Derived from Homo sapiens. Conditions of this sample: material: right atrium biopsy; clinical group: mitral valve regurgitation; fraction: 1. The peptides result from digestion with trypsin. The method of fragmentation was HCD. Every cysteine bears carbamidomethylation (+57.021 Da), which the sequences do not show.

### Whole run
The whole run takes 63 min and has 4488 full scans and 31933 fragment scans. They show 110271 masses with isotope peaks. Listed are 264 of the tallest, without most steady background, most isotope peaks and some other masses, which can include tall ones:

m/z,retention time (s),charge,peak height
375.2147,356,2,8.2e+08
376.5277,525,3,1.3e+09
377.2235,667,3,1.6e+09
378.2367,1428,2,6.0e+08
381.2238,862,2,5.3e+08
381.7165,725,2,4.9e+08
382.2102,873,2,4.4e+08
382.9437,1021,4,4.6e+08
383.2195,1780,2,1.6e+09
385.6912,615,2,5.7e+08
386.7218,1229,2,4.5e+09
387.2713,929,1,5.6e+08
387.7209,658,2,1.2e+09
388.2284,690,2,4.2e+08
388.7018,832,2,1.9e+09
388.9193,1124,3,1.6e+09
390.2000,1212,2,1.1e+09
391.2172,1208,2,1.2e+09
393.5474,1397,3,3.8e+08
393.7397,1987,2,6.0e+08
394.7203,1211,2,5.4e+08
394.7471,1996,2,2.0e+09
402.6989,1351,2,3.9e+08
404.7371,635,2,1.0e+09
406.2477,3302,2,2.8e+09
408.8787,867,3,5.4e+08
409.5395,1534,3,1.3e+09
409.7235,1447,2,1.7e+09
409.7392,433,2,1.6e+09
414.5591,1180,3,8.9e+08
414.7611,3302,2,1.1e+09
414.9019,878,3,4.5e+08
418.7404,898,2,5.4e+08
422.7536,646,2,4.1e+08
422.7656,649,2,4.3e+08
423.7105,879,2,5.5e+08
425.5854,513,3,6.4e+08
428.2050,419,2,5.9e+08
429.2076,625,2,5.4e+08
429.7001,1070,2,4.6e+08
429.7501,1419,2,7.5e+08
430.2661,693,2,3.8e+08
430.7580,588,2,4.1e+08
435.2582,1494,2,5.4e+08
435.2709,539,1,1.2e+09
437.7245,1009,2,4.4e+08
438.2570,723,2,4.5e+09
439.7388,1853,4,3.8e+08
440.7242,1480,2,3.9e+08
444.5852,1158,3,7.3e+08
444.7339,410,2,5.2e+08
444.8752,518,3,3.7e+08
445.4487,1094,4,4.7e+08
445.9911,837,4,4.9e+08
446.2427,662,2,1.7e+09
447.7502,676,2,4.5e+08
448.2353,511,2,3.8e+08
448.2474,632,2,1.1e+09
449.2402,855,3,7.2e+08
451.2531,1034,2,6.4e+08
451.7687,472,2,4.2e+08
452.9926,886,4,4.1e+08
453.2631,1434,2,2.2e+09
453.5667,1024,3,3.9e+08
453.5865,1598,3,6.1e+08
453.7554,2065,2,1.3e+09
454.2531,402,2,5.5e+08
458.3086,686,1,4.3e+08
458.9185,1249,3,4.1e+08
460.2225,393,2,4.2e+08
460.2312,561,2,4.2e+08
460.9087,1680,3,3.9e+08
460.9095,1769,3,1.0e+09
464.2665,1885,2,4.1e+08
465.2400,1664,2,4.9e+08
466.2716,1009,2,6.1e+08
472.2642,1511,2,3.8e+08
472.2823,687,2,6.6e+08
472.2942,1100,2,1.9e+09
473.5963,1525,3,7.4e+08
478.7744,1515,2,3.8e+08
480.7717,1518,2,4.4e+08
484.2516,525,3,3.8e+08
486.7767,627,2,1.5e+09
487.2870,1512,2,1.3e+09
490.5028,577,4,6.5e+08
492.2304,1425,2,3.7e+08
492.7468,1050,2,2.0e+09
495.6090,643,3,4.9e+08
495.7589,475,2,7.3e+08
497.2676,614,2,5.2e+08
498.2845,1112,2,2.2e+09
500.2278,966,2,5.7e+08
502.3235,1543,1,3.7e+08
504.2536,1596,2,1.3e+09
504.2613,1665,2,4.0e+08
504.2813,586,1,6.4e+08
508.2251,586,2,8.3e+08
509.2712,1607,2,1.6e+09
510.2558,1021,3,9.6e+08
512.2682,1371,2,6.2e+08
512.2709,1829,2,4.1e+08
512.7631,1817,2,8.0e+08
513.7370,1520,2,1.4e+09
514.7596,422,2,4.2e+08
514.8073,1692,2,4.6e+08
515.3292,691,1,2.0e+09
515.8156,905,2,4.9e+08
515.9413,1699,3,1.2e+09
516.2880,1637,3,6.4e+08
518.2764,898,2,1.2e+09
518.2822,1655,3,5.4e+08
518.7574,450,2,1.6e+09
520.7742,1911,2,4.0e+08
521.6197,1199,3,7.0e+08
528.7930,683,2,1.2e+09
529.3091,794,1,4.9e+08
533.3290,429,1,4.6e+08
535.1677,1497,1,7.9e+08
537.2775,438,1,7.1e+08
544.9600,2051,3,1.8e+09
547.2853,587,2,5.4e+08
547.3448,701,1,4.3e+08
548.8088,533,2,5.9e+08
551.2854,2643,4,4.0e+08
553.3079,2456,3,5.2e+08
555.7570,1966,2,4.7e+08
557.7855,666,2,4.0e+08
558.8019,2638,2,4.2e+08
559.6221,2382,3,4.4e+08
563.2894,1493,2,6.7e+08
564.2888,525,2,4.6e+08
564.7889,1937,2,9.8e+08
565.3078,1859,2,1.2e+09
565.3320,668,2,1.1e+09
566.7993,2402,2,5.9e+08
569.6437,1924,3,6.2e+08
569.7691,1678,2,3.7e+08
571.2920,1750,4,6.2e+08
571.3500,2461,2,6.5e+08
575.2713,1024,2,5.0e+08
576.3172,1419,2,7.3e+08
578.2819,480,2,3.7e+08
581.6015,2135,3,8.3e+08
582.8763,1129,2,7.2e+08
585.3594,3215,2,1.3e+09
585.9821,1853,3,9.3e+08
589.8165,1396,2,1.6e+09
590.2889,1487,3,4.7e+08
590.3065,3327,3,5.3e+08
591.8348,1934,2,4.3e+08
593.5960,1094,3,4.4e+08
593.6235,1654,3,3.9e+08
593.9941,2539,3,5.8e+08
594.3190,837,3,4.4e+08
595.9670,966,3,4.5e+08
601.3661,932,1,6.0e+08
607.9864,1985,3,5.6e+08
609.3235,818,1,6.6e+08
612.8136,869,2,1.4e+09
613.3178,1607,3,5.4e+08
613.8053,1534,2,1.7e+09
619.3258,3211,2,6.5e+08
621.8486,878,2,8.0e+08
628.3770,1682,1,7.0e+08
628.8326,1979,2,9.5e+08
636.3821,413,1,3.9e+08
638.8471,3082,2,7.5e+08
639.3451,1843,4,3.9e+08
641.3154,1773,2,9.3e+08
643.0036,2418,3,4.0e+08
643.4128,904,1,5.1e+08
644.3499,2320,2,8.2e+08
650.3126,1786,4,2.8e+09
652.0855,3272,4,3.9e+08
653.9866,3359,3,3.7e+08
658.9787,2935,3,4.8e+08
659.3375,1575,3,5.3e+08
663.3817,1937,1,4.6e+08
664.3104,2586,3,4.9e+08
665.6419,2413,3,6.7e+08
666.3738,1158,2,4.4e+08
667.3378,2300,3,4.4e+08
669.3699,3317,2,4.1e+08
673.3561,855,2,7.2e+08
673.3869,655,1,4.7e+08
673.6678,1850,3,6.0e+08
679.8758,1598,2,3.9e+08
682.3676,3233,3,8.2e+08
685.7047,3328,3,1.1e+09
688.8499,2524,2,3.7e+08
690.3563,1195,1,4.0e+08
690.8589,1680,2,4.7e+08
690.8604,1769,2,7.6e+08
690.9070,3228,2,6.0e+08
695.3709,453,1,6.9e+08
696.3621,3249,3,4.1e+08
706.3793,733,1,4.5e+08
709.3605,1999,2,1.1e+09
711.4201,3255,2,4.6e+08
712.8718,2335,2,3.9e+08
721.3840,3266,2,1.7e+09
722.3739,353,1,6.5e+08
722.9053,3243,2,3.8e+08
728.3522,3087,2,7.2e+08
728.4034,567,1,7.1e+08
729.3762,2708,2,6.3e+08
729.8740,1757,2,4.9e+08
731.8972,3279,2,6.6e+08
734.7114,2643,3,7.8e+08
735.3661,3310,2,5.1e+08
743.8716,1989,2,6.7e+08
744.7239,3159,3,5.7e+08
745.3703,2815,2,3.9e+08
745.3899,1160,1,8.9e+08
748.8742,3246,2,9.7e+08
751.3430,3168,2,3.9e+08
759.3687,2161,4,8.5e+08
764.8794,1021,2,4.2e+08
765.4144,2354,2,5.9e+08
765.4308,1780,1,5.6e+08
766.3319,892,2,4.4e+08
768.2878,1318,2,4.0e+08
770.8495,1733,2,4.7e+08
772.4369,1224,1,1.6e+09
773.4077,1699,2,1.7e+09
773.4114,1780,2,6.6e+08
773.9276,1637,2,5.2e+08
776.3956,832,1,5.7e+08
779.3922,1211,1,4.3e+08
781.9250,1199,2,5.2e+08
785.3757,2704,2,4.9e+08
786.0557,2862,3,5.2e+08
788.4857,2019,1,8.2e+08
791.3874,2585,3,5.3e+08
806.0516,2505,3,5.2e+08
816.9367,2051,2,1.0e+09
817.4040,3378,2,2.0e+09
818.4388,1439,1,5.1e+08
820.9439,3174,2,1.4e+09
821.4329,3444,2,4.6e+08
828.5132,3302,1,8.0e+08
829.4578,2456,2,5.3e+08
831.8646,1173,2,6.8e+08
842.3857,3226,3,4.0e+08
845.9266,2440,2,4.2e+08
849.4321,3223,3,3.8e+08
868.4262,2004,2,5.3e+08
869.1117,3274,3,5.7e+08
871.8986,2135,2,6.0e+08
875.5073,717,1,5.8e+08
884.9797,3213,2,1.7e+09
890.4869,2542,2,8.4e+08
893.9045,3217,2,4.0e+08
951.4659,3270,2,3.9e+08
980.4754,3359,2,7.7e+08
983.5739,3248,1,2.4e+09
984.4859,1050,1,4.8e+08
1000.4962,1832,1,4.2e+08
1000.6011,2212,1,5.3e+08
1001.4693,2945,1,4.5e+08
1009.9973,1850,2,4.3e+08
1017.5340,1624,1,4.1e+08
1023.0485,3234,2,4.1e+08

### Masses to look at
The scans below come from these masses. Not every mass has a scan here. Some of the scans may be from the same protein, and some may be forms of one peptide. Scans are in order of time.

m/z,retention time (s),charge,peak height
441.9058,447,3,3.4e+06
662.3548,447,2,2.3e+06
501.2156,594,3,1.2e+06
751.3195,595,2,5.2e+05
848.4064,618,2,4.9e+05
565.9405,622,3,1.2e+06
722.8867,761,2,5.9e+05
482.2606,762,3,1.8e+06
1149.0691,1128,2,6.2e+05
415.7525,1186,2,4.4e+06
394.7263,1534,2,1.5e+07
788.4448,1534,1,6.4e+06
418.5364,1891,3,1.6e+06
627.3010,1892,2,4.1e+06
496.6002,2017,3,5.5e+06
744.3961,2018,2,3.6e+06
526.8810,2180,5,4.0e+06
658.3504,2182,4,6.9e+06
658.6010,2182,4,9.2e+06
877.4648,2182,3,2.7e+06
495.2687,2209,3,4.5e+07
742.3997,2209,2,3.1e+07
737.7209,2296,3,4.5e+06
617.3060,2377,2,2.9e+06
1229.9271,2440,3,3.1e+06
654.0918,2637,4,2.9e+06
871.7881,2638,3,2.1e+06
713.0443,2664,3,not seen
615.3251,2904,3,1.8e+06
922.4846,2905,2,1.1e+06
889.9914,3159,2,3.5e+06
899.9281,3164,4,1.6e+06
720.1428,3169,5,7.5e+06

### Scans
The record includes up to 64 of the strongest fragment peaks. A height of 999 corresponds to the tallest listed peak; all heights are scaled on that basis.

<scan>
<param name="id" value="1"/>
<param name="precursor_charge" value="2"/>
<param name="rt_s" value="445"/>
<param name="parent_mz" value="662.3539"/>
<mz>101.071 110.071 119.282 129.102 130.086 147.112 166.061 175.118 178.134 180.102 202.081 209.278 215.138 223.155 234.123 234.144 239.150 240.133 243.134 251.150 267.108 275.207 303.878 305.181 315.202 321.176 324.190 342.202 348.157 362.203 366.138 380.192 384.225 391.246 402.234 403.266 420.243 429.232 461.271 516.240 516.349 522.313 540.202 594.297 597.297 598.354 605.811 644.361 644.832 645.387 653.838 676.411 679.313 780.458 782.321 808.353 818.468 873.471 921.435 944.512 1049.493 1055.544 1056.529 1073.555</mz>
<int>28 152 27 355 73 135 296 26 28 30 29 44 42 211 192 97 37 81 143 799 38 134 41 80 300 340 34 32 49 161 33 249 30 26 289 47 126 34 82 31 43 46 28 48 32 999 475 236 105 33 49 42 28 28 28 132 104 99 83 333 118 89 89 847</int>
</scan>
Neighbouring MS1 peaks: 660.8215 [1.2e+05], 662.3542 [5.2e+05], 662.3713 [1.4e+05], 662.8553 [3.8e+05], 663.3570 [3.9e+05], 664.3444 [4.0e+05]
Marked peaks:
y9: 1073.555
b2: 251.150
y10++: 605.811
y1-H2O: 129.102
y8: 944.512
b3: 380.192
a2: 223.155
H immonium: 110.071
internal EL: 243.134
y1: 147.112
y2: 275.207
b7: 808.353
b9: 1049.493
y7: 873.471
y9-H2O: 1055.544
y9-NH3: 1056.529
b8: 921.435
y1-NH3: 130.086
p-NH3++: 653.838
y3: 403.266
y4: 516.349
internal EL-CO: 215.138
internal HE: 267.108
y5: 645.387
y10-NH3++: 597.297
b6: 679.313
Q immonium: 101.071
Putative peptide: LHEANNELQKK
Confidence: very high, 99%
From: Protein Hook homolog 3 (HOOK3, Q86VS8)

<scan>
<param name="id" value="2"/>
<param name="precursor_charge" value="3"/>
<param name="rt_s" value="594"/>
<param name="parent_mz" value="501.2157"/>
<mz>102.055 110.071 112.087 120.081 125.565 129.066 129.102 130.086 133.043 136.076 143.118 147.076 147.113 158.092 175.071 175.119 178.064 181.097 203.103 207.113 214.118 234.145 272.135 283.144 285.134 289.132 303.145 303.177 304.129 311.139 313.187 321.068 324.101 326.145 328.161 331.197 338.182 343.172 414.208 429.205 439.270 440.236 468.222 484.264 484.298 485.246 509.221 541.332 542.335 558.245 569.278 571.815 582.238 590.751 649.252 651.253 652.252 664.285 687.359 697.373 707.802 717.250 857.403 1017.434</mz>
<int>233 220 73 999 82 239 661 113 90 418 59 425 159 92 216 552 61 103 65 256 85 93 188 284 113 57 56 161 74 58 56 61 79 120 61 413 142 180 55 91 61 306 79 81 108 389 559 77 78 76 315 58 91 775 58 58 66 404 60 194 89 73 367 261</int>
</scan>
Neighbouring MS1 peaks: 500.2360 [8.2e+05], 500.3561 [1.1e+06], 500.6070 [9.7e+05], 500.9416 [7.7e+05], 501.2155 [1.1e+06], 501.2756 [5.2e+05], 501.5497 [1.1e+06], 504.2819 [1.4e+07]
Marked peaks:
F immonium: 120.081
y8++: 590.751
y7++: 509.221
y1: 175.119
a2: 147.076
Y immonium: 136.076
y9++: 664.285
y6: 857.403
y4: 569.278
y3: 440.236
internal FY-CO: 283.144
y7: 1017.434
E immonium: 102.055
H immonium: 110.071
b2: 175.071
y5: 697.373
y2: 303.177
y1-NH3: 158.092
y8-NH3++: 582.238
y6++: 429.205
C(cam) immonium: 133.043
y10++: 707.802
internal YC: 324.101
b3-H2O: 304.129
R-NH3 immonium: 112.087
internal CC: 321.068
internal FY: 311.139
internal CK: 289.132
Putative peptide: SSFYCCKEHQR
Confidence: very high, 99%
From: Egl nine homolog 1 (EGLN1, Q9GZT9)

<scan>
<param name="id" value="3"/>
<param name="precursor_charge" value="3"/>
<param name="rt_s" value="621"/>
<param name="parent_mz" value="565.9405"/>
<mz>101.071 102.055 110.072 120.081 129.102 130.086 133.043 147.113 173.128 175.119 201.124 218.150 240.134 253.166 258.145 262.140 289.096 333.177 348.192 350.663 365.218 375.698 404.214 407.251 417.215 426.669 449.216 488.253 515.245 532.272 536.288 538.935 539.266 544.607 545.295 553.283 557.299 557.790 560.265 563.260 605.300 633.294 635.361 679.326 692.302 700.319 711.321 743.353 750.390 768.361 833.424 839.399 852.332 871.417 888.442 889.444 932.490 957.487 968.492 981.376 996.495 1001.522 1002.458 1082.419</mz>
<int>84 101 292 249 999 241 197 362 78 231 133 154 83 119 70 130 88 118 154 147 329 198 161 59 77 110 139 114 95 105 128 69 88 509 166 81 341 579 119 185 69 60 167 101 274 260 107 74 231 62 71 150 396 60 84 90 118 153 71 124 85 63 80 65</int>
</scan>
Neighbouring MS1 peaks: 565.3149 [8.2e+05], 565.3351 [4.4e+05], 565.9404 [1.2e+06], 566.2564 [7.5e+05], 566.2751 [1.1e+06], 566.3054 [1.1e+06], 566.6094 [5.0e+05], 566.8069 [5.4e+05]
Marked peaks:
y1-H2O: 129.102
p-CH4SO+++: 544.607
y1: 147.113
H immonium: 110.072
y5: 700.319
y1-NH3: 130.086
b6: 750.390
b6++: 375.698
C(cam) immonium: 133.043
y4: 563.260
b5: 635.361
y5++: 350.663
b7++: 449.216
b2-NH3: 253.166
p-NH3+++: 560.265
b8-CH4SO: 932.490
b11++: 711.321
b8: 996.495
Q immonium: 101.071
b7-CH4SO: 833.424
a8: 968.492
y2-NH3: 258.145
b3: 407.251
Putative peptide: IRHLDDM(ox)VHCQQK
Confidence: very high, 99%
From: Myocardial zonula adherens protein (MYZAP, P0CAP1)

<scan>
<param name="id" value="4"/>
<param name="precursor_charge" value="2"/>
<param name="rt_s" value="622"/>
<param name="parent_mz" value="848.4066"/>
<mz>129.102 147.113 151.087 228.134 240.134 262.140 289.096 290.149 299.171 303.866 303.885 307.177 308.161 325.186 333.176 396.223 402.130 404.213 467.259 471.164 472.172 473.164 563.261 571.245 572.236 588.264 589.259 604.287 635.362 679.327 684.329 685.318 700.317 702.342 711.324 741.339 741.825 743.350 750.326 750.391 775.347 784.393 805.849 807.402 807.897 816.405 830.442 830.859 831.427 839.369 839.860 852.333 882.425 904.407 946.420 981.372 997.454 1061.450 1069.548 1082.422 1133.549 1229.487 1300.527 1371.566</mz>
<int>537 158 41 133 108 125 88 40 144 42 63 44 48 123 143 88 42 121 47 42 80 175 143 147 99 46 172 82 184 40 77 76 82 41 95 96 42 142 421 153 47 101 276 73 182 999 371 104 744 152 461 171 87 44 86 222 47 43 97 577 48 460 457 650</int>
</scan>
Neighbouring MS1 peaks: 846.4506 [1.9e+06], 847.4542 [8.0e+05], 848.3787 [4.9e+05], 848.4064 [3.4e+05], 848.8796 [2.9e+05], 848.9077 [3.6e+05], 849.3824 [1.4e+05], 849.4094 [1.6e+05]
The same neutral mass as scan 3, at another charge and at about the same time. The peaks in common include scan 3's b5, b6, b11++, y1, y4 and y5.
Marked peaks:
p-CH4SO++: 816.405
y1-H2O: 129.102
b5: 635.362
y1: 147.113
b6: 750.391
y4: 563.261
b9-CH4SO: 1069.548
b11++: 711.324
y7-CH4SO: 882.425
y7: 946.420
y5: 700.317
b9: 1133.549
b12++: 775.347
y8-CH4SO: 997.454
y8: 1061.450
Putative peptide: IRHLDDM(ox)VHCQQK
Confidence: high, 90%
From: Myocardial zonula adherens protein (MYZAP, P0CAP1)

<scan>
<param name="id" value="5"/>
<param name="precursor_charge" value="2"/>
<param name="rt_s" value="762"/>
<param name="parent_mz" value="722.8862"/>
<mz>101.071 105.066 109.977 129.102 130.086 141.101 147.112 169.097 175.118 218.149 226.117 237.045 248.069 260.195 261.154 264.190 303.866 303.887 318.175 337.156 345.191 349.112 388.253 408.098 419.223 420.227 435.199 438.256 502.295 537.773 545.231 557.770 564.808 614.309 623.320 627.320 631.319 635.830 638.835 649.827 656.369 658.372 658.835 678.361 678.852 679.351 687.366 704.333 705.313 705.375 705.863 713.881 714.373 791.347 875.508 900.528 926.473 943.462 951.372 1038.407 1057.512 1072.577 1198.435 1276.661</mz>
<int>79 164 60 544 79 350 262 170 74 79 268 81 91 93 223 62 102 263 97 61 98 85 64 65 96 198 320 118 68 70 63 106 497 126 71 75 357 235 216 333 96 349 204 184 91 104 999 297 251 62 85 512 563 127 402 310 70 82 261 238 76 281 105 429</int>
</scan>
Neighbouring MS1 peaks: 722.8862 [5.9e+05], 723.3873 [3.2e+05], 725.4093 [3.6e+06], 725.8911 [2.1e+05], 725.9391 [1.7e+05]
Marked peaks:
y12++: 687.366
p-NH3++: 714.373
y1-H2O: 129.102
p-H2O++: 713.881
y11: 1276.661
a2: 141.101
b12++: 649.827
y7: 900.528
y9: 1072.577
b3: 226.117
y1: 147.112
y11++: 638.835
y12-H2O++: 678.361
b2: 169.097
y12-NH3++ isotope: 679.351
y2: 260.195
y12-NH3++: 678.852
b9: 943.462
Q immonium: 101.071
y1-NH3: 130.086
b10: 1057.512
y4: 502.295
y3: 388.253
b6: 545.231
Putative peptide: APGFGDNRKNQLK
Confidence: very high, 99%
From: 60 kDa heat shock protein, mitochondrial (HSPD1, P10809)
Likely co-fragmented peptide: SCCSCCPVGCAK/2 at m/z 723.26, with y2 218.149, b2 248.069, b3 408.098, y4 435.199, y6 631.319, y7 791.347, y8 951.372, y9 1038.407, y10 1198.435

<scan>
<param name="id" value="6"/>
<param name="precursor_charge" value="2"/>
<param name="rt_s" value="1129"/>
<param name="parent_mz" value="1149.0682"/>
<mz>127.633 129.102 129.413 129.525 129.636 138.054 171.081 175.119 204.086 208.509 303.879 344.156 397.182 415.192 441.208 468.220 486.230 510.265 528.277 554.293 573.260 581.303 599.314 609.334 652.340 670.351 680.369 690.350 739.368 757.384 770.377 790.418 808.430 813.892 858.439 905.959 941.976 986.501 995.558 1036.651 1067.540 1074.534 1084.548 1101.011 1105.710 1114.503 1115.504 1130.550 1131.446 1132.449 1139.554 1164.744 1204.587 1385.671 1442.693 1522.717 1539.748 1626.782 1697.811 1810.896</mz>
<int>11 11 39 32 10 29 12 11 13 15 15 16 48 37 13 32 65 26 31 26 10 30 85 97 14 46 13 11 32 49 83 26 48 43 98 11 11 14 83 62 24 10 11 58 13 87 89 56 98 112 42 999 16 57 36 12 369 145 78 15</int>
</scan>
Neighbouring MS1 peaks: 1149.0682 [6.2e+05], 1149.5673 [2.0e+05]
Marked peaks:
y18: 1539.748
y19: 1626.782
y9: 858.439
b8: 599.314
y18++: 770.377
y20: 1697.811
b7: 486.230
y16: 1385.671
y13: 1130.550
b10: 757.384
b6-H2O: 397.182
b9: 670.351
y19++: 813.892
p-H2O++: 1139.554
b6: 415.192
y17: 1442.693
b7-H2O: 468.220
b10-H2O: 739.368
b8-H2O: 581.303
b5: 344.156
y21: 1810.896
y11: 986.501
b9-H2O: 652.340
y18-NH3: 1522.717
y21++: 905.959
y7: 690.350
y1: 175.119
Putative peptide: AASGGAALASPGPGTGSGAPAGSGGKER via the M+1 peak
Confidence: high, 90%
From: Ras-interacting protein 1 (RASIP1, Q5U651)

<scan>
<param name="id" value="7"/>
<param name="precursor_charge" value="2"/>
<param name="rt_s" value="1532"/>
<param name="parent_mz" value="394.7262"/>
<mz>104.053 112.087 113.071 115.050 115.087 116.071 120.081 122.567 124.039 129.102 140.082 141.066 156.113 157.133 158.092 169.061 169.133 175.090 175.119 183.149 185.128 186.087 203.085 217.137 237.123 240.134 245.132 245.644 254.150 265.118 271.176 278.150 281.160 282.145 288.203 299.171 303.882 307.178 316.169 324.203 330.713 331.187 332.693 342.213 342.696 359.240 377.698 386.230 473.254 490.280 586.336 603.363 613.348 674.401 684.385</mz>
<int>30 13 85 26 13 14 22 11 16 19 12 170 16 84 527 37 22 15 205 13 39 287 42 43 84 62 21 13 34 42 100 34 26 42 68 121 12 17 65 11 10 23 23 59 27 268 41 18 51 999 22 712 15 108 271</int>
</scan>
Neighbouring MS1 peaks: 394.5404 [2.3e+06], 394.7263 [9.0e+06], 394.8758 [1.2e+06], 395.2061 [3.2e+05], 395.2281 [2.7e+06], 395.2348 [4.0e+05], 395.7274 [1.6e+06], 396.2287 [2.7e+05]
Marked peaks:
y4: 490.280
y5: 603.363
a2: 158.092
b2: 186.087
y3: 359.240
y1: 175.119
b3: 299.171
y6: 674.401
a3: 271.176
internal AI-CO: 157.133
y2: 288.203
internal AIM: 316.169
y3-NH3: 342.213
y4-NH3: 473.254
internal IM-CO: 217.137
b3-NH3: 282.145
internal MA: 203.085
internal AI: 185.128
b2-NH3: 169.061
M immonium: 104.053
b3-H2O: 281.160
y5-NH3: 586.336
internal IM: 245.132
internal MA-CO: 175.090
R-NH3 immonium: 112.087
y4++: 245.644
Putative peptide: NAIMAIR
Confidence: very high, 99%
From: Isocitrate dehydrogenase [NAD] subunit gamma, mitochondrial (IDH3G, P51553)

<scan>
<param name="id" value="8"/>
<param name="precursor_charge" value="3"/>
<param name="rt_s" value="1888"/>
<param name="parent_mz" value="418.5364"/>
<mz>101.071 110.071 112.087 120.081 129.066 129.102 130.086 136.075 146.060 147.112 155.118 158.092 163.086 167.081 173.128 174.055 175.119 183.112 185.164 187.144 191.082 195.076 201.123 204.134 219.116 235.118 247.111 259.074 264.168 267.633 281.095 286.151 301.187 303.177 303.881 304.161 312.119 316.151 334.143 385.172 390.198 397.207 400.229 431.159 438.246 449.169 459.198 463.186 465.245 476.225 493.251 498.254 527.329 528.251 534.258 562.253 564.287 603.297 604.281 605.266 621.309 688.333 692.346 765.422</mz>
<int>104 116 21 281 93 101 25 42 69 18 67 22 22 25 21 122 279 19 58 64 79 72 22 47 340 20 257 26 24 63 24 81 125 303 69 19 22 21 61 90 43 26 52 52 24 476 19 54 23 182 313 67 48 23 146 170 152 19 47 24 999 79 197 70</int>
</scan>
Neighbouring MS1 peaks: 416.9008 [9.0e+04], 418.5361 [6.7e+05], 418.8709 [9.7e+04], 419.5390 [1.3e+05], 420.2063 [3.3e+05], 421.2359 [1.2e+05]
Marked peaks:
y5: 621.309
b4: 449.169
a2: 219.116
y3: 493.251
y2: 303.177
y1: 175.119
b2: 247.111
y6: 692.346
y3-NH3: 476.225
b5: 562.253
y4: 564.287
a5: 534.258
Q immonium: 101.071
internal AG: 129.066
b4-CH4SO: 385.172
y2-NH3: 286.151
b5-CH4SO: 498.254
b3: 334.143
b4-H2O: 431.159
y5-NH3: 604.281
y1-NH3: 158.092
R-NH3 immonium: 112.087
internal SDI: 316.151
b2-CH4SO: 183.112
Putative peptide: M(ox)VSDIAGAW(kyn)QR
Confidence: high, 90%
From: Alpha-actinin-2 (ACTN2, P35609)

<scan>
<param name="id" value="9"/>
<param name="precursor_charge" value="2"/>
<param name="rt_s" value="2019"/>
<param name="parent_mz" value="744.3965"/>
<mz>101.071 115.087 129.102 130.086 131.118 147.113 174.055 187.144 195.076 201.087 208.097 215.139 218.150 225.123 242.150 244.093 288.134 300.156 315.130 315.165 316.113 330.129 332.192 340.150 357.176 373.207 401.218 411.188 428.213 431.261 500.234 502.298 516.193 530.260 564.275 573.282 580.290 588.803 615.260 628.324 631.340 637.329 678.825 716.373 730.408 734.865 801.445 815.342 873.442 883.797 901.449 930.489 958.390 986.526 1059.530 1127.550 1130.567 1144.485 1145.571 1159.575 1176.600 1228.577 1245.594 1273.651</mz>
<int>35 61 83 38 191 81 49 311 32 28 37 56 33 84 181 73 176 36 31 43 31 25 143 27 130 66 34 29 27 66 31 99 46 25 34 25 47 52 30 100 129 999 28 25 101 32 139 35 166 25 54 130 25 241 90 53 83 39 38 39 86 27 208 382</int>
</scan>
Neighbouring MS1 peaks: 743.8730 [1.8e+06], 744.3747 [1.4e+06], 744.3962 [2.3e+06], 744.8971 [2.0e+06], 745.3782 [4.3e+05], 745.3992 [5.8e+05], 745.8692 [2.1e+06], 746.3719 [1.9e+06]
Marked peaks:
y10++: 637.329
y10: 1273.651
a2: 187.144
y8: 986.526
internal PW(kyn): 288.134
y7: 873.442
internal LEN: 357.176
y10-H2O++: 628.324
y9: 1176.600
y1-H2O: 129.102
y1: 147.113
internal EN: 244.093
y3: 373.207
b2: 215.139
y9++: 588.803
y9-NH3++: 580.290
y9-NH3: 1159.575
y1-NH3: 130.086
internal IPW(kyn): 401.218
internal PW(kyn)LE: 530.260
Putative peptide: TIPW(kyn)LENRTPEK
Confidence: high, 90%
From: Alpha-actinin-2 (ACTN2, P35609)

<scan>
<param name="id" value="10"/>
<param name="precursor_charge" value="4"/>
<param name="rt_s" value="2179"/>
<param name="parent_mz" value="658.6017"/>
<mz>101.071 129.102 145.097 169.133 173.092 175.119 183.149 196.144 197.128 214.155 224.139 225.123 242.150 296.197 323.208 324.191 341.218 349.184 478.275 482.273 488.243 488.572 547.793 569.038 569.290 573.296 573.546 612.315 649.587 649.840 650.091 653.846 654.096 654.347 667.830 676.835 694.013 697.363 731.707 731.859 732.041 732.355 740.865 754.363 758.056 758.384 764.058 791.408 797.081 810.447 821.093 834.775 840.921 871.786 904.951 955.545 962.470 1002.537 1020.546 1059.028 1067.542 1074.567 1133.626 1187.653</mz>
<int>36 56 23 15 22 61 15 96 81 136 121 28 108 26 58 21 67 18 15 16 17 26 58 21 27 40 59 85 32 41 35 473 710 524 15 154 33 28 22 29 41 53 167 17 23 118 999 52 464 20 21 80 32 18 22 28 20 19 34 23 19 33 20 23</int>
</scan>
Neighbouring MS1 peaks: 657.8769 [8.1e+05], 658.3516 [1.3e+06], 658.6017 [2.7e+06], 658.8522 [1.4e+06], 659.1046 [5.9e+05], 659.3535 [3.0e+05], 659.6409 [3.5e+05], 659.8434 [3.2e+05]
Marked peaks:
y19+++: 764.058
p-NH3++++: 654.096
p-NH3++++ isotope: 654.347
p-H2O++++: 653.846
y20+++: 797.081
y12++: 740.865
y11++: 676.835
a2: 214.155
b2-H2O: 224.139
b2: 242.150
y10++: 612.315
internal VP: 197.128
y21+++: 834.775
b3: 341.218
y1: 175.119
y19++++ isotope: 573.546
b3-H2O: 323.208
y9++: 547.793
y12-NH3++: 732.355
y18+++ isotope: 732.041
y19++++: 573.296
a1: 101.071
b9-NH3: 1020.546
y17+++: 694.013
y14++: 840.921
y12-H2O++: 731.859
b2-NH3: 225.123
internal PIRDQS: 697.363
y18+++: 731.707
y15++: 904.951
b3-NH3: 324.191
y16++: 962.470
b10-NH3: 1133.626
y6: 754.363
internal PIRD: 482.273
internal VP-CO: 169.133
y11-H2O++: 667.830
Putative peptide: QLVPIRDQSLQEELARQHANER via the M+1 peak
Confidence: very high, 99%
From: Alpha-actinin-2 (ACTN2, P35609)

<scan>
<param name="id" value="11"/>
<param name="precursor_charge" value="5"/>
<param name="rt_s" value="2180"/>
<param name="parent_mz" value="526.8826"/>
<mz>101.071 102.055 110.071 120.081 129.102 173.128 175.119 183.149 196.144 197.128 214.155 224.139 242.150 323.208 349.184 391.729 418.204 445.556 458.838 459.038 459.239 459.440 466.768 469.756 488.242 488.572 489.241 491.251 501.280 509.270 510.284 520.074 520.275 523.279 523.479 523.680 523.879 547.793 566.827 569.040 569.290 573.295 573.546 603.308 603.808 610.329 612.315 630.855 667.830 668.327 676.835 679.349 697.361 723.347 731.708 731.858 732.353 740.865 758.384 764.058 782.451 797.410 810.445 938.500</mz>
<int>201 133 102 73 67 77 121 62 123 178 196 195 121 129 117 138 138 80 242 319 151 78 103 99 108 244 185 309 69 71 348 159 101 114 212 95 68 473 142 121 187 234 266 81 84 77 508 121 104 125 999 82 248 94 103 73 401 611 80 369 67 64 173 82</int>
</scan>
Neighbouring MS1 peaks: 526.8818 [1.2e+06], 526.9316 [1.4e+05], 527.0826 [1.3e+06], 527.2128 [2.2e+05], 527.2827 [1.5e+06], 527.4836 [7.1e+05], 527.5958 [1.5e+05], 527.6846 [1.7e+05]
Marked peaks:
y11++: 676.835
y12++: 740.865
y10++: 612.315
y9++: 547.793
y12-NH3++: 732.353
y19+++: 764.058
b9-H2O++: 510.284
y19^5 isotope: 459.038
y8++: 491.251
internal PIRDQS: 697.361
y19^5: 458.838
p-NH3^5: 523.479
a1: 101.071
a2: 214.155
b2-H2O: 224.139
y4: 489.241
internal VP: 197.128
y19^5 2nd isotope: 459.239
b10-H2O++: 566.827
y3: 418.204
E immonium: 102.055
b3-H2O: 323.208
y11-NH3++: 668.327
b2: 242.150
b11-H2O++: 630.855
y1: 175.119
p-H2O^5: 523.279
y11-H2O++: 667.830
b8-H2O++: 466.768
y18+++: 731.708
H immonium: 110.071
p-NH3^5 isotope: 523.680
y10-H2O++ isotope: 603.808
y10-H2O++: 603.308
y19^5 3rd isotope: 459.440
internal PIRDQ: 610.329
y12-H2O++: 731.858
p-NH3^5 2nd isotope: 523.879
y13++: 797.410
Putative peptide: QLVPIRDQSLQEELARQHANER
Confidence: very high, 99%
From: Alpha-actinin-2 (ACTN2, P35609)

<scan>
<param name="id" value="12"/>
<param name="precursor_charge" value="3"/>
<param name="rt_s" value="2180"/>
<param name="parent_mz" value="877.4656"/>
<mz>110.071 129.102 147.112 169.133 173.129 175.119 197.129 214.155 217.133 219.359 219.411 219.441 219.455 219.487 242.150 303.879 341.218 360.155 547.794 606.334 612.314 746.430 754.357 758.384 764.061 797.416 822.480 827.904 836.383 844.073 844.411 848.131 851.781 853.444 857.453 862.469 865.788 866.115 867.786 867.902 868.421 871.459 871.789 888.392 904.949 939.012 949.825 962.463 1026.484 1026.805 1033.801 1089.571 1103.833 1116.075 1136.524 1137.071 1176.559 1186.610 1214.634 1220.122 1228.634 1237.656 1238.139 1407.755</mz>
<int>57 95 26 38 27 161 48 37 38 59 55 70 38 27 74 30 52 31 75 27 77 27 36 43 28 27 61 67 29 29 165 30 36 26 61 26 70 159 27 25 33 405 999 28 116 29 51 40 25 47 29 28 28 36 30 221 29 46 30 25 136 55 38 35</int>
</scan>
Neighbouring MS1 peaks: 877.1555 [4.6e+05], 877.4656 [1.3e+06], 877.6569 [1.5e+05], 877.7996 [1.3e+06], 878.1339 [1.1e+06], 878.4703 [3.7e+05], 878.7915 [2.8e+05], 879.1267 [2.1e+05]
The same neutral mass as scan 11, at another charge and at about the same time. The peaks in common include scan 11's b2, y1, y9++, y10++ and y19+++.
Marked peaks:
p-NH3+++: 871.789
p-H2O+++: 871.459
y19-NH3++: 1137.071
y1: 175.119
b21++: 1228.634
y15++: 904.949
y10++: 612.314
y9++: 547.794
b2: 242.150
b7: 822.480
H immonium: 110.071
b3: 341.218
internal VP: 197.129
y20-NH3++: 1186.610
y16++: 962.463
internal VP-CO: 169.133
a2: 214.155
y6: 754.357
b12: 1407.755
b16++: 939.012
y19+++: 764.061
b21-NH3++: 1220.122
Putative peptide: QLVPIRDQSLQEELARQHANER
Confidence: high, 90%
From: Alpha-actinin-2 (ACTN2, P35609)

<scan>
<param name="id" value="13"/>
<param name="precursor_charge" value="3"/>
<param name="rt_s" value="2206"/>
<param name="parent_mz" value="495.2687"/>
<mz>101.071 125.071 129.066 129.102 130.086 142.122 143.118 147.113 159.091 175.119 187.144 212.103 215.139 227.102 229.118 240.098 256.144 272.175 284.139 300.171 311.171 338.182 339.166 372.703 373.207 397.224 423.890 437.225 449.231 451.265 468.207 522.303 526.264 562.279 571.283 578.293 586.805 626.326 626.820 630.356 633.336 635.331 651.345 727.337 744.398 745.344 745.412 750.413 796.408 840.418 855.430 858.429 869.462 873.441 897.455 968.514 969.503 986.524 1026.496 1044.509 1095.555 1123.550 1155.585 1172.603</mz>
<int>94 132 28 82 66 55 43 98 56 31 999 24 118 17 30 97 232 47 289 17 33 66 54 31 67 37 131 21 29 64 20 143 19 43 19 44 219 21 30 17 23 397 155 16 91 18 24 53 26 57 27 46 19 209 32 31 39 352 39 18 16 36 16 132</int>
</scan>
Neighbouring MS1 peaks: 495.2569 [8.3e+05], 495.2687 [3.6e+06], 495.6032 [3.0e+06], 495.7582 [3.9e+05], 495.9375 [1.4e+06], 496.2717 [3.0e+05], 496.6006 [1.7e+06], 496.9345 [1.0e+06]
Compared with scan 9, the neutral mass is about 3.99 Da lighter. The peaks in common include that scan's b2, y1, y3, y7 and y8. Moved by the same mass, divided by the ion's charge: that scan's y9 to 1172.603, y9++ to 586.805, y10++ to 635.331.
Marked peaks:
a2: 187.144
y10++: 635.331
y8: 986.524
internal PW: 284.139
internal PW-CO: 256.144
y9++: 586.805
y7: 873.441
y9: 1172.603
y10+++: 423.890
b2: 215.139
y1: 147.113
y6: 744.398
y1-H2O: 129.102
y3: 373.207
y1-NH3: 130.086
W immonium: 159.091
internal WL-CO: 272.175
y9-NH3++: 578.293
y8-NH3: 969.503
internal IPW: 397.224
y8-H2O: 968.514
y6++: 372.703
y4-NH3++: 229.118
y10-NH3++: 626.820
y7-H2O: 855.430
internal PWLENR: 796.408
y7++: 437.225
y10-H2O++: 626.326
internal PWLE: 526.264
internal WL: 300.171
y5: 630.356
internal PE: 227.102
y9-NH3: 1155.585
Putative peptide: TIPWLENRTPEK
Confidence: very high, 99%
From: Alpha-actinin-2 (ACTN2, P35609)

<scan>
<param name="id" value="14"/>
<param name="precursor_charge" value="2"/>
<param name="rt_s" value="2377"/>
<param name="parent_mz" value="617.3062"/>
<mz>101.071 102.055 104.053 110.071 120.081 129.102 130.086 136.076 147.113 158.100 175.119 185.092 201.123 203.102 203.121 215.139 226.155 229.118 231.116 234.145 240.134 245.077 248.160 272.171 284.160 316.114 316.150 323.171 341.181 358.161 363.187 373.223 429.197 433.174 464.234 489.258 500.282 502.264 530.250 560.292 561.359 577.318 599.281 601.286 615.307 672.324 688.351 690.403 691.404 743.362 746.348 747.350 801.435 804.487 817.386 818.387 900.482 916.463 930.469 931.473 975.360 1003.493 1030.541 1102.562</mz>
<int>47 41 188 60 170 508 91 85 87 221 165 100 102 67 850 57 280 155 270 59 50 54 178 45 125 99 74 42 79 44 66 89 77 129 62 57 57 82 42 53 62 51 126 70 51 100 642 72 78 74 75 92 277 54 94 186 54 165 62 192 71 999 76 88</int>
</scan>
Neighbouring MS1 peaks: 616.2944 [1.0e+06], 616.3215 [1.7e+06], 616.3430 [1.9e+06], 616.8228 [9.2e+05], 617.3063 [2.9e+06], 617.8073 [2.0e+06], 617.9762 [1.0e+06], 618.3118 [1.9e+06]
Marked peaks:
y9: 1003.493
a2: 203.121
y6: 688.351
y7: 801.435
b2: 231.116
M immonium: 104.053
y8: 916.463
y1: 175.119
internal DI: 229.118
b4: 433.174
b6-H2O: 599.281
internal DI-CO: 201.123
y10: 1102.562
internal SDI: 316.150
y3: 489.258
y4: 560.292
Q immonium: 101.071
Putative peptide: MVSDIAGAWQR
Confidence: very high, 99%
From: Alpha-actinin-2 (ACTN2, P35609)

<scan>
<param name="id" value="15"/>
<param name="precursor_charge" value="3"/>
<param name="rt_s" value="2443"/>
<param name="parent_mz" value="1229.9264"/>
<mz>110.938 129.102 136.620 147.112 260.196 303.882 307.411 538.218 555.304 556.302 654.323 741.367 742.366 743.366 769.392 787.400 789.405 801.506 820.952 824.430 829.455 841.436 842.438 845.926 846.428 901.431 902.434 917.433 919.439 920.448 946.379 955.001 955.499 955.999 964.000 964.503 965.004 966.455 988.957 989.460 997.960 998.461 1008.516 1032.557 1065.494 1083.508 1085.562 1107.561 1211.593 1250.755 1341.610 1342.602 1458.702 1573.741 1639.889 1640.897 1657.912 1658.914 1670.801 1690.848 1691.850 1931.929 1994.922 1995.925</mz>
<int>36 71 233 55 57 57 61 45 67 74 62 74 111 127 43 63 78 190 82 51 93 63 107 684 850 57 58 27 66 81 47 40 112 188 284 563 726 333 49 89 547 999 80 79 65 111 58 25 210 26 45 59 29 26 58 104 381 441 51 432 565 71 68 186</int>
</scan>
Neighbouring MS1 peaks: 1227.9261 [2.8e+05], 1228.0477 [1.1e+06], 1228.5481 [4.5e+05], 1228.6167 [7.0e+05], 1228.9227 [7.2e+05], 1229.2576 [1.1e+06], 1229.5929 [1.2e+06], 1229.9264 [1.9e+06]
Marked peaks: no ion series assigned
Putative peptide: unassigned

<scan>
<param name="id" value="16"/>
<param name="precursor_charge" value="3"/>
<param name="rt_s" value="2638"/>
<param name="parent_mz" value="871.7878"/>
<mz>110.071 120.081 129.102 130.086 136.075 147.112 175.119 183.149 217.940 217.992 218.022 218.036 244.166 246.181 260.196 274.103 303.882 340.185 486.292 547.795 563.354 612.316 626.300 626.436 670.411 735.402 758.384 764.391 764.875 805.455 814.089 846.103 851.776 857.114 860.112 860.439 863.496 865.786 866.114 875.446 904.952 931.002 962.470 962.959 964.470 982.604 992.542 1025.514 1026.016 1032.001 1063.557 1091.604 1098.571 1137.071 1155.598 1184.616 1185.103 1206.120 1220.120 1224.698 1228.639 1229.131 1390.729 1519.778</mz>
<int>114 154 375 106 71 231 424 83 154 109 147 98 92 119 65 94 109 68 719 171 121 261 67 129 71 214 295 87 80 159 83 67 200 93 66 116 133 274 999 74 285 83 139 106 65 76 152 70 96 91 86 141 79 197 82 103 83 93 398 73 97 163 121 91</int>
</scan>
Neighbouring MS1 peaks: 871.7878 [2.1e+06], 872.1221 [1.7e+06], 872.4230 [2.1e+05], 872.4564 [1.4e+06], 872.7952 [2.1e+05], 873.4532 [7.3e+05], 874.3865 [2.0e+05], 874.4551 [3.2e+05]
Against scan 12, the neutral mass is about 17.03 Da lighter. Shared peaks include scan 12's y1, y9++, y10++, y15++ and y16++. Moved by the same mass, divided by the ion's charge: that scan's b7 to 805.455, b12 to 1390.729, b21++ to 1220.120.
Marked peaks:
p-NH3+++: 866.114
y1: 175.119
b21++: 1220.120
y15++: 904.952
p-H2O+++: 865.786
y10++: 612.316
y19-NH3++: 1137.071
y9++: 547.795
b7: 805.455
y16++: 962.470
b12: 1390.729
H immonium: 110.071
b13: 1519.778
y17-NH3++: 1032.001
b20++: 1155.598
b19++: 1098.571
y5: 626.300
y8-NH3: 964.470
Putative peptide: (pyro)-QLVPIRDQSLQEELARQHANER
Confidence: high, 90%
From: Alpha-actinin-2 (ACTN2, P35609)

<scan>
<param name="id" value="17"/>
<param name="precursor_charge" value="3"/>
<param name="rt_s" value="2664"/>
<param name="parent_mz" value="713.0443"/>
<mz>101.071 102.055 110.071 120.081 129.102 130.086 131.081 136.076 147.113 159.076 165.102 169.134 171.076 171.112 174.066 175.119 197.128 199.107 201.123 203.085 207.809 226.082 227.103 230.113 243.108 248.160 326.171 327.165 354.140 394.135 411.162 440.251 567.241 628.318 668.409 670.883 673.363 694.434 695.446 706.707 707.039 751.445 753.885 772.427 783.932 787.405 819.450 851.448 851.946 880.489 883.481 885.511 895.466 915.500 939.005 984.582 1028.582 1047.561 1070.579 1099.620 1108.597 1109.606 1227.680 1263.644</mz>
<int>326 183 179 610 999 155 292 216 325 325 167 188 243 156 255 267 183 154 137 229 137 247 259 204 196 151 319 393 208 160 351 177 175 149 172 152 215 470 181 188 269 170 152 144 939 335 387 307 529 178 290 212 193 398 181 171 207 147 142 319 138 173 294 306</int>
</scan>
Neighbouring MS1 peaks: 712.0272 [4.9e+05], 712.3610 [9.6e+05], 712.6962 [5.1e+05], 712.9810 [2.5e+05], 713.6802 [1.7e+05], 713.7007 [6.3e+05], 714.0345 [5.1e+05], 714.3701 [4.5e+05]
Marked peaks:
y13++: 783.932
y7: 915.500
y14++: 819.450
b4-NH3: 411.162
y6: 787.405
a1: 101.071
y9: 1099.620
y10: 1227.680
y16++: 883.481
p-NH3+++: 707.039
y1: 175.119
b2-NH3: 226.082
y5: 673.363
b3-NH3: 354.140
y8: 1028.582
b2: 243.108
p-H2O+++: 706.707
E immonium: 102.055
y17-NH3++: 939.005
y11++: 670.883
Putative peptide: QNQGAAPEIQALKNQLQER via the M+1 peak
Confidence: very high, 99%
From: Protein Hook homolog 3 (HOOK3, Q86VS8)

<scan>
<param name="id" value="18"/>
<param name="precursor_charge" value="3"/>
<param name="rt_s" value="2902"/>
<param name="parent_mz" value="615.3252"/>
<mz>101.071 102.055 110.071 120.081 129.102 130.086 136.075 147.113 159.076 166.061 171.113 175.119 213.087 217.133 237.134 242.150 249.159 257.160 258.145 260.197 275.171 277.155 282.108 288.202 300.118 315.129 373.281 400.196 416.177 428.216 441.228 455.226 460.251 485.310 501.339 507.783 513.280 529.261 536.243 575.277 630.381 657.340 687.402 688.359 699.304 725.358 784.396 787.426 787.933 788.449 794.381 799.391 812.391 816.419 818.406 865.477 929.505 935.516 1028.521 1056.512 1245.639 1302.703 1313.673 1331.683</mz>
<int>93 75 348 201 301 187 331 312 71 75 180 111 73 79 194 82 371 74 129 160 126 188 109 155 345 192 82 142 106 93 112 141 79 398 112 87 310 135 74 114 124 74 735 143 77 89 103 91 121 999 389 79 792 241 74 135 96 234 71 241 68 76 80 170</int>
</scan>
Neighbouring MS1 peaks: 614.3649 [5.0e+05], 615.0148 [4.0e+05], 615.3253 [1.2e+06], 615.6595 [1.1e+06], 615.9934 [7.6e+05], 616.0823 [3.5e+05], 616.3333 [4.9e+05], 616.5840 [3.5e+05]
Marked peaks:
y7: 788.449
b7: 812.391
y6: 687.402
b7-H2O: 794.381
a2: 249.159
H immonium: 110.071
internal PDS: 300.118
Y immonium: 136.075
y1: 147.113
b4: 513.280
y1-H2O: 129.102
b9: 1056.512
y8: 935.516
F immonium: 120.081
internal VH: 237.134
internal GEQ: 315.129
b2: 277.155
y1-NH3: 130.086
y12: 1331.683
y2: 260.197
internal YVH: 400.196
b8++: 455.226
y5: 630.381
y4: 501.339
internal PDS-H2O: 282.108
internal TGEQ: 416.177
a7: 784.396
Q immonium: 101.071
internal GEQL: 428.216
b6: 725.358
y9-H2O++: 507.783
y3: 373.281
internal QL: 242.150
y12-H2O: 1313.673
E immonium: 102.055
y12-H2O++: 657.340
internal PD: 213.087
a9: 1028.521
internal TG: 159.076
Putative peptide: LYVHPDSPFTGEQLLK
Confidence: very high, 99%
From: T-box transcription factor TBX20 (TBX20, Q9UMR3)

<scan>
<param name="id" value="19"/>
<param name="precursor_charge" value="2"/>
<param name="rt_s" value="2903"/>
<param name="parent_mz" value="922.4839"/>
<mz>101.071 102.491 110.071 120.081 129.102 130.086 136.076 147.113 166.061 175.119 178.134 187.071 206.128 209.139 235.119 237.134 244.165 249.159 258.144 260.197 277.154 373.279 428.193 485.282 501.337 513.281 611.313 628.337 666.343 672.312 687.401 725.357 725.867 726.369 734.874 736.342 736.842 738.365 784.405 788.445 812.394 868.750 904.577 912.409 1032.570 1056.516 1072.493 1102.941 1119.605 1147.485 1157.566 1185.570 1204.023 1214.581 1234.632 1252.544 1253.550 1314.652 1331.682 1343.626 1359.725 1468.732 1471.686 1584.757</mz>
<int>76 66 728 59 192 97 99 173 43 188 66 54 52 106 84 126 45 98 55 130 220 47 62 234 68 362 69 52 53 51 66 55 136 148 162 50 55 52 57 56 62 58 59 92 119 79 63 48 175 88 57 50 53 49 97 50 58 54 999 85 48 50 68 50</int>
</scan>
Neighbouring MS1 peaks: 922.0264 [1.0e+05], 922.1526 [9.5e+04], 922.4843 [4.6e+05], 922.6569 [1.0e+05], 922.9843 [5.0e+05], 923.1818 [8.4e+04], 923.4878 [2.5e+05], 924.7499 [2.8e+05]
The same neutral mass as scan 18, in a different charge state and at about the same time. Shared peaks include that scan's b9, y1, y2, y3, y4, y6, y7 and y12.
Marked peaks:
y12: 1331.682
H immonium: 110.071
b4: 513.281
a4: 485.282
b2: 277.154
y1-H2O: 129.102
y10: 1119.605
y1: 147.113
y13++: 734.874
y13-NH3++: 726.369
y13-H2O++: 725.867
y2: 260.197
internal VH: 237.134
y9: 1032.570
internal VH-CO: 209.139
Y immonium: 136.076
a2: 249.159
y1-NH3: 130.086
y11: 1234.632
b12: 1343.626
internal HP: 235.119
b9: 1056.516
Q immonium: 101.071
y4: 501.337
b13: 1471.686
y6: 687.401
b7: 812.394
F immonium: 120.081
y14++: 784.405
b10: 1157.566
y7: 788.445
b13++ isotope: 736.842
b6: 725.357
y12-NH3: 1314.652
internal GE: 187.071
y12++: 666.343
b12++: 672.312
y13: 1468.732
b13++: 736.342
b14: 1584.757
b11: 1214.581
y3: 373.279
Putative peptide: LYVHPDSPFTGEQLLK
Confidence: very high, 99%
From: T-box transcription factor TBX20 (TBX20, Q9UMR3)

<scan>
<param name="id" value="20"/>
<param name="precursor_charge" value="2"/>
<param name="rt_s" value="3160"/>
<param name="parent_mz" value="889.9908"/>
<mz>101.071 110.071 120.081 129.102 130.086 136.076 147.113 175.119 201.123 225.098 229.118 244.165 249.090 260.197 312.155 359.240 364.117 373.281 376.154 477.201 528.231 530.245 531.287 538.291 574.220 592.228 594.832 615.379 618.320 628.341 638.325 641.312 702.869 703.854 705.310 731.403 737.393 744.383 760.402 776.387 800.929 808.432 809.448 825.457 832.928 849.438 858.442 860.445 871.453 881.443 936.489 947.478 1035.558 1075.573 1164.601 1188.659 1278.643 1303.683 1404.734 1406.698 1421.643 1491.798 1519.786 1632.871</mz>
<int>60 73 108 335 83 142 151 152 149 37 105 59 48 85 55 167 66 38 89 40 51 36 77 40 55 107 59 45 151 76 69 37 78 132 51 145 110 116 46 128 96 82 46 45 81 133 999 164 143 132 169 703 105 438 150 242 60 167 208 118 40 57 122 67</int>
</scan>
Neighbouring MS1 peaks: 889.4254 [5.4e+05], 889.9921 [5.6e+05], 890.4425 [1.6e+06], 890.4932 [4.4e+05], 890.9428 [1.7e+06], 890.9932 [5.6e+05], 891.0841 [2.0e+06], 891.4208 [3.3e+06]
Marked peaks:
y1-H2O: 129.102
b8: 936.489
y1: 147.113
b10: 1164.601
b12++: 703.854
b13: 1519.786
b12: 1406.698
b6: 737.393
b9: 1035.558
y2: 260.197
y1-NH3: 130.086
b7: 808.432
b5: 638.325
b14: 1632.871
Q immonium: 101.071
b11: 1278.643
a13: 1491.798
b13++: 760.402
y5: 615.379
y3: 373.281
Putative peptide: (pyro)-QRQLEVAQVENQLLK
Confidence: very high, 99%
From: Myocardial zonula adherens protein (MYZAP, P0CAP1)
Likely co-fragmented peptide: DLM(ox)TDLKSEISGDLAR/2 at m/z 890.44, with y1 175.119, b2 229.118, y3 359.240, b3 376.154, b4 477.201, y5 531.287, b5 592.228, y6 618.320, b6 705.310, y7 731.403, y8 860.445, y9 947.478, y10 1075.573, y11 1188.659, y12 1303.683, y13 1404.734, b13 1421.643

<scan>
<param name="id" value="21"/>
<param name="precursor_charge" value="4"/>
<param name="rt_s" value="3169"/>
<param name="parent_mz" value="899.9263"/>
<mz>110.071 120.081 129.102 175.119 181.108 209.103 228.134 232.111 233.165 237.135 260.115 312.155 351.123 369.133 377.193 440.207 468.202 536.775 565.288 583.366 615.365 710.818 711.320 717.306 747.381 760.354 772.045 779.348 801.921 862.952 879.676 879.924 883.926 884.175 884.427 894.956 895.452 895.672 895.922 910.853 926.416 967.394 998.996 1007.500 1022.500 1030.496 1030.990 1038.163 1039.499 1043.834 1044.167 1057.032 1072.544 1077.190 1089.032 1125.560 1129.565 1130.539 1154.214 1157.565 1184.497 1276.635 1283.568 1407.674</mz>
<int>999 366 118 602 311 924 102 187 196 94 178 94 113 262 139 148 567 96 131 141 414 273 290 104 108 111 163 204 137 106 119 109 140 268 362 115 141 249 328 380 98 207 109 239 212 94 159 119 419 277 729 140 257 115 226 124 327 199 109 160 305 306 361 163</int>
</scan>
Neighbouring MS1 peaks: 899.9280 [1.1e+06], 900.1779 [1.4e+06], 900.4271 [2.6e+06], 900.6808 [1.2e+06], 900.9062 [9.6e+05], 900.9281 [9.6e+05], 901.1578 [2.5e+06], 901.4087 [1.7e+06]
Marked peaks:
H immonium: 110.071
b2: 209.103
y27+++ isotope: 1044.167
y1: 175.119
b4: 468.202
y18++: 1039.499
y10++: 615.365
F immonium: 120.081
p-CH4SO++++ 2nd isotope: 884.427
b11: 1283.568
p-NH3++++ isotope: 895.922
a2: 181.108
b10: 1184.497
b12++ isotope: 711.320
y27+++: 1043.834
b12++: 710.818
p-CH4SO++++ isotope: 884.175
b3: 369.133
p-NH3++++: 895.672
y18-CH4SO++: 1007.500
y19++: 1089.032
b7: 779.348
y20+++: 772.045
y20++: 1157.565
y18-NH3++: 1030.990
a4: 440.207
y15++ isotope: 895.452
y10-CH4SO++: 583.366
p-CH4SO++++: 883.926
y19-CH4SO++: 1057.032
y13++: 801.921
y20-CH4SO++: 1125.560
y15++: 894.956
b3-H2O: 351.123
b13++: 760.354
y15-CH4SO++: 862.952
internal PVDFEE: 717.306
b8: 926.416
internal VH: 237.135
y18-H2O++: 1030.496
internal PVD: 312.155
Putative peptide: HACVPVDFEEVHVSSN(deam)ADEEDIRNAIM(ox)AIRR
Confidence: high, 85%
From: Isocitrate dehydrogenase [NAD] subunit gamma, mitochondrial (IDH3G, P51553)

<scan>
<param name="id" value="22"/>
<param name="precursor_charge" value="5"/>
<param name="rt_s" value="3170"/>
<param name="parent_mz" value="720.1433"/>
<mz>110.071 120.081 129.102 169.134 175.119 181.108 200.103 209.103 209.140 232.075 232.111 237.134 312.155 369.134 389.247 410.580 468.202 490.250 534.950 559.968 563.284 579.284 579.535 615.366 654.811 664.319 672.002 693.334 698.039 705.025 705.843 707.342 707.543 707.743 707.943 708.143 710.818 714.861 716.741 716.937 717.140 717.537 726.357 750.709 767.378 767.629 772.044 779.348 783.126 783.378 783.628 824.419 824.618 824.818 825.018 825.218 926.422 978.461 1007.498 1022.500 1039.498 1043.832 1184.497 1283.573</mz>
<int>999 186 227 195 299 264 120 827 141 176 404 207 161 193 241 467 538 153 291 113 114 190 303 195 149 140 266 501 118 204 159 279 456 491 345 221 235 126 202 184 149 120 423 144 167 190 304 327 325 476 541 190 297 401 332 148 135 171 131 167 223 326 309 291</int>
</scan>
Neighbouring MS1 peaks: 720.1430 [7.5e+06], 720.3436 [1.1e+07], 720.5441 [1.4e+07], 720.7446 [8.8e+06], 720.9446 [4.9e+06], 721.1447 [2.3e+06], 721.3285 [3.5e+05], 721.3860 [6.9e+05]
The same neutral mass as scan 21, in a different charge state and at about the same time. The peaks in common include scan 21's b10, b11, b12++, y1, y10++, y18++, y20+++ and y27+++.
Marked peaks:
H immonium: 110.071
b2: 209.103
b4: 468.202
y18+++: 693.334
p-CH4SO^5 2nd isotope: 707.743
y10+++: 410.580
p-CH4SO^5 isotope: 707.543
y19+++: 726.357
p-CH4SO^5 3rd isotope: 707.943
b7: 779.348
y27+++: 1043.832
b10: 1184.497
y20+++: 772.044
y1: 175.119
b11: 1283.573
y13+++: 534.950
p-CH4SO^5: 707.342
a2: 181.108
b12++: 710.818
y18++: 1039.498
internal VH: 237.134
p-NH3^5: 716.741
y10++: 615.366
b3: 369.134
F immonium: 120.081
p-NH3^5 isotope: 716.937
internal AC: 232.075
y25+++: 978.461
internal PVD: 312.155
p-NH3^5 2nd isotope: 717.140
internal VH-CO: 209.140
b6: 664.319
b8: 926.422
y18-CH4SO++: 1007.498
Putative peptide: HACVPVDFEEVHVSSN(deam)ADEEDIRNAIM(ox)AIRR
Confidence: moderate, 65%
Not ruled out: HACVPVDFEEVHVSSNADEEDIRN(deam)AIM(ox)AIRR (very low, 5%)
From: Isocitrate dehydrogenase [NAD] subunit gamma, mitochondrial (IDH3G, P51553), if the peptide is right

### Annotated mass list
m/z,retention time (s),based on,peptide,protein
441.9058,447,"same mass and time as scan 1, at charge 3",LHEANNELQKK,HOOK3
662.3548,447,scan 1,LHEANNELQKK,HOOK3
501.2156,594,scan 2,SSFYCCKEHQR,EGLN1
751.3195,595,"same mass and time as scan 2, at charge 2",SSFYCCKEHQR,EGLN1
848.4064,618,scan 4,IRHLDDM(ox)VHCQQK,MYZAP
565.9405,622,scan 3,IRHLDDM(ox)VHCQQK,MYZAP
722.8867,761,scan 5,APGFGDNRKNQLK,HSPD1
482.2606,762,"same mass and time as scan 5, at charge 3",APGFGDNRKNQLK,HSPD1
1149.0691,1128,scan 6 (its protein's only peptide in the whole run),AASGGAALASPGPGTGSGAPAGSGGKER via the M+1 peak,RASIP1 (rests on one peptide)
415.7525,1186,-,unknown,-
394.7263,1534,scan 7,NAIMAIR,IDH3G
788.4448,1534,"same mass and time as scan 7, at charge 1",NAIMAIR,IDH3G
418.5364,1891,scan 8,M(ox)VSDIAGAW(kyn)QR,ACTN2
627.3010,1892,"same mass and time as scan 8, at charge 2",M(ox)VSDIAGAW(kyn)QR,ACTN2
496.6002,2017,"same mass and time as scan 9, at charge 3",TIPW(kyn)LENRTPEK,ACTN2
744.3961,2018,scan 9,TIPW(kyn)LENRTPEK,ACTN2
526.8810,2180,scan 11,QLVPIRDQSLQEELARQHANER,ACTN2
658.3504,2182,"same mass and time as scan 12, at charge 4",QLVPIRDQSLQEELARQHANER,ACTN2
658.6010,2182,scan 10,QLVPIRDQSLQEELARQHANER via the M+1 peak,ACTN2
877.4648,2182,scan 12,QLVPIRDQSLQEELARQHANER,ACTN2
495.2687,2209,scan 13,TIPWLENRTPEK,ACTN2
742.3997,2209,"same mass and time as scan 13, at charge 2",TIPWLENRTPEK,ACTN2
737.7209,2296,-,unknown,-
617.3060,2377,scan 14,MVSDIAGAWQR,ACTN2
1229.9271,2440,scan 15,unknown,-
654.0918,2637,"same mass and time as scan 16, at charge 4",(pyro)-QLVPIRDQSLQEELARQHANER,ACTN2
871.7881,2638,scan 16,(pyro)-QLVPIRDQSLQEELARQHANER,ACTN2
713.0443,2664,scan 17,QNQGAAPEIQALKNQLQER via the M+1 peak,HOOK3
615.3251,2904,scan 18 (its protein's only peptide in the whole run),LYVHPDSPFTGEQLLK,TBX20 (rests on one peptide)
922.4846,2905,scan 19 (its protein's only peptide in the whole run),LYVHPDSPFTGEQLLK,TBX20 (rests on one peptide)
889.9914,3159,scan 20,(pyro)-QRQLEVAQVENQLLK,MYZAP
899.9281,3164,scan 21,HACVPVDFEEVHVSSN(deam)ADEEDIRNAIM(ox)AIRR,IDH3G
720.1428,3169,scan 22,HACVPVDFEEVHVSSN(deam)ADEEDIRNAIM(ox)AIRR (uncertain),"IDH3G, if the peptide is right"

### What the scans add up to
- Scans 1 and 17: 2 peptides of Protein Hook homolog 3 (HOOK3, Q86VS8). These scans cover residues 555-565 and 622-640 of its 718 residues.
- Scans 3, 4 and 20: 2 peptides of Myocardial zonula adherens protein (MYZAP, P0CAP1). These scans cover residues 210-224 and 353-365 of its 466 residues.
- Scans 7 and 21: 2 peptides of Isocitrate dehydrogenase [NAD] subunit gamma, mitochondrial (IDH3G, P51553). These scans cover residues 79-109 of its 393 residues. Scan 22 may belong here too.
- Scans 8, 9, 10, 11, 12, 13, 14 and 16: 3 peptides of Alpha-actinin-2 (ACTN2, P35609). These scans cover residues 300-311, 367-377 and 616-637 of its 894 residues.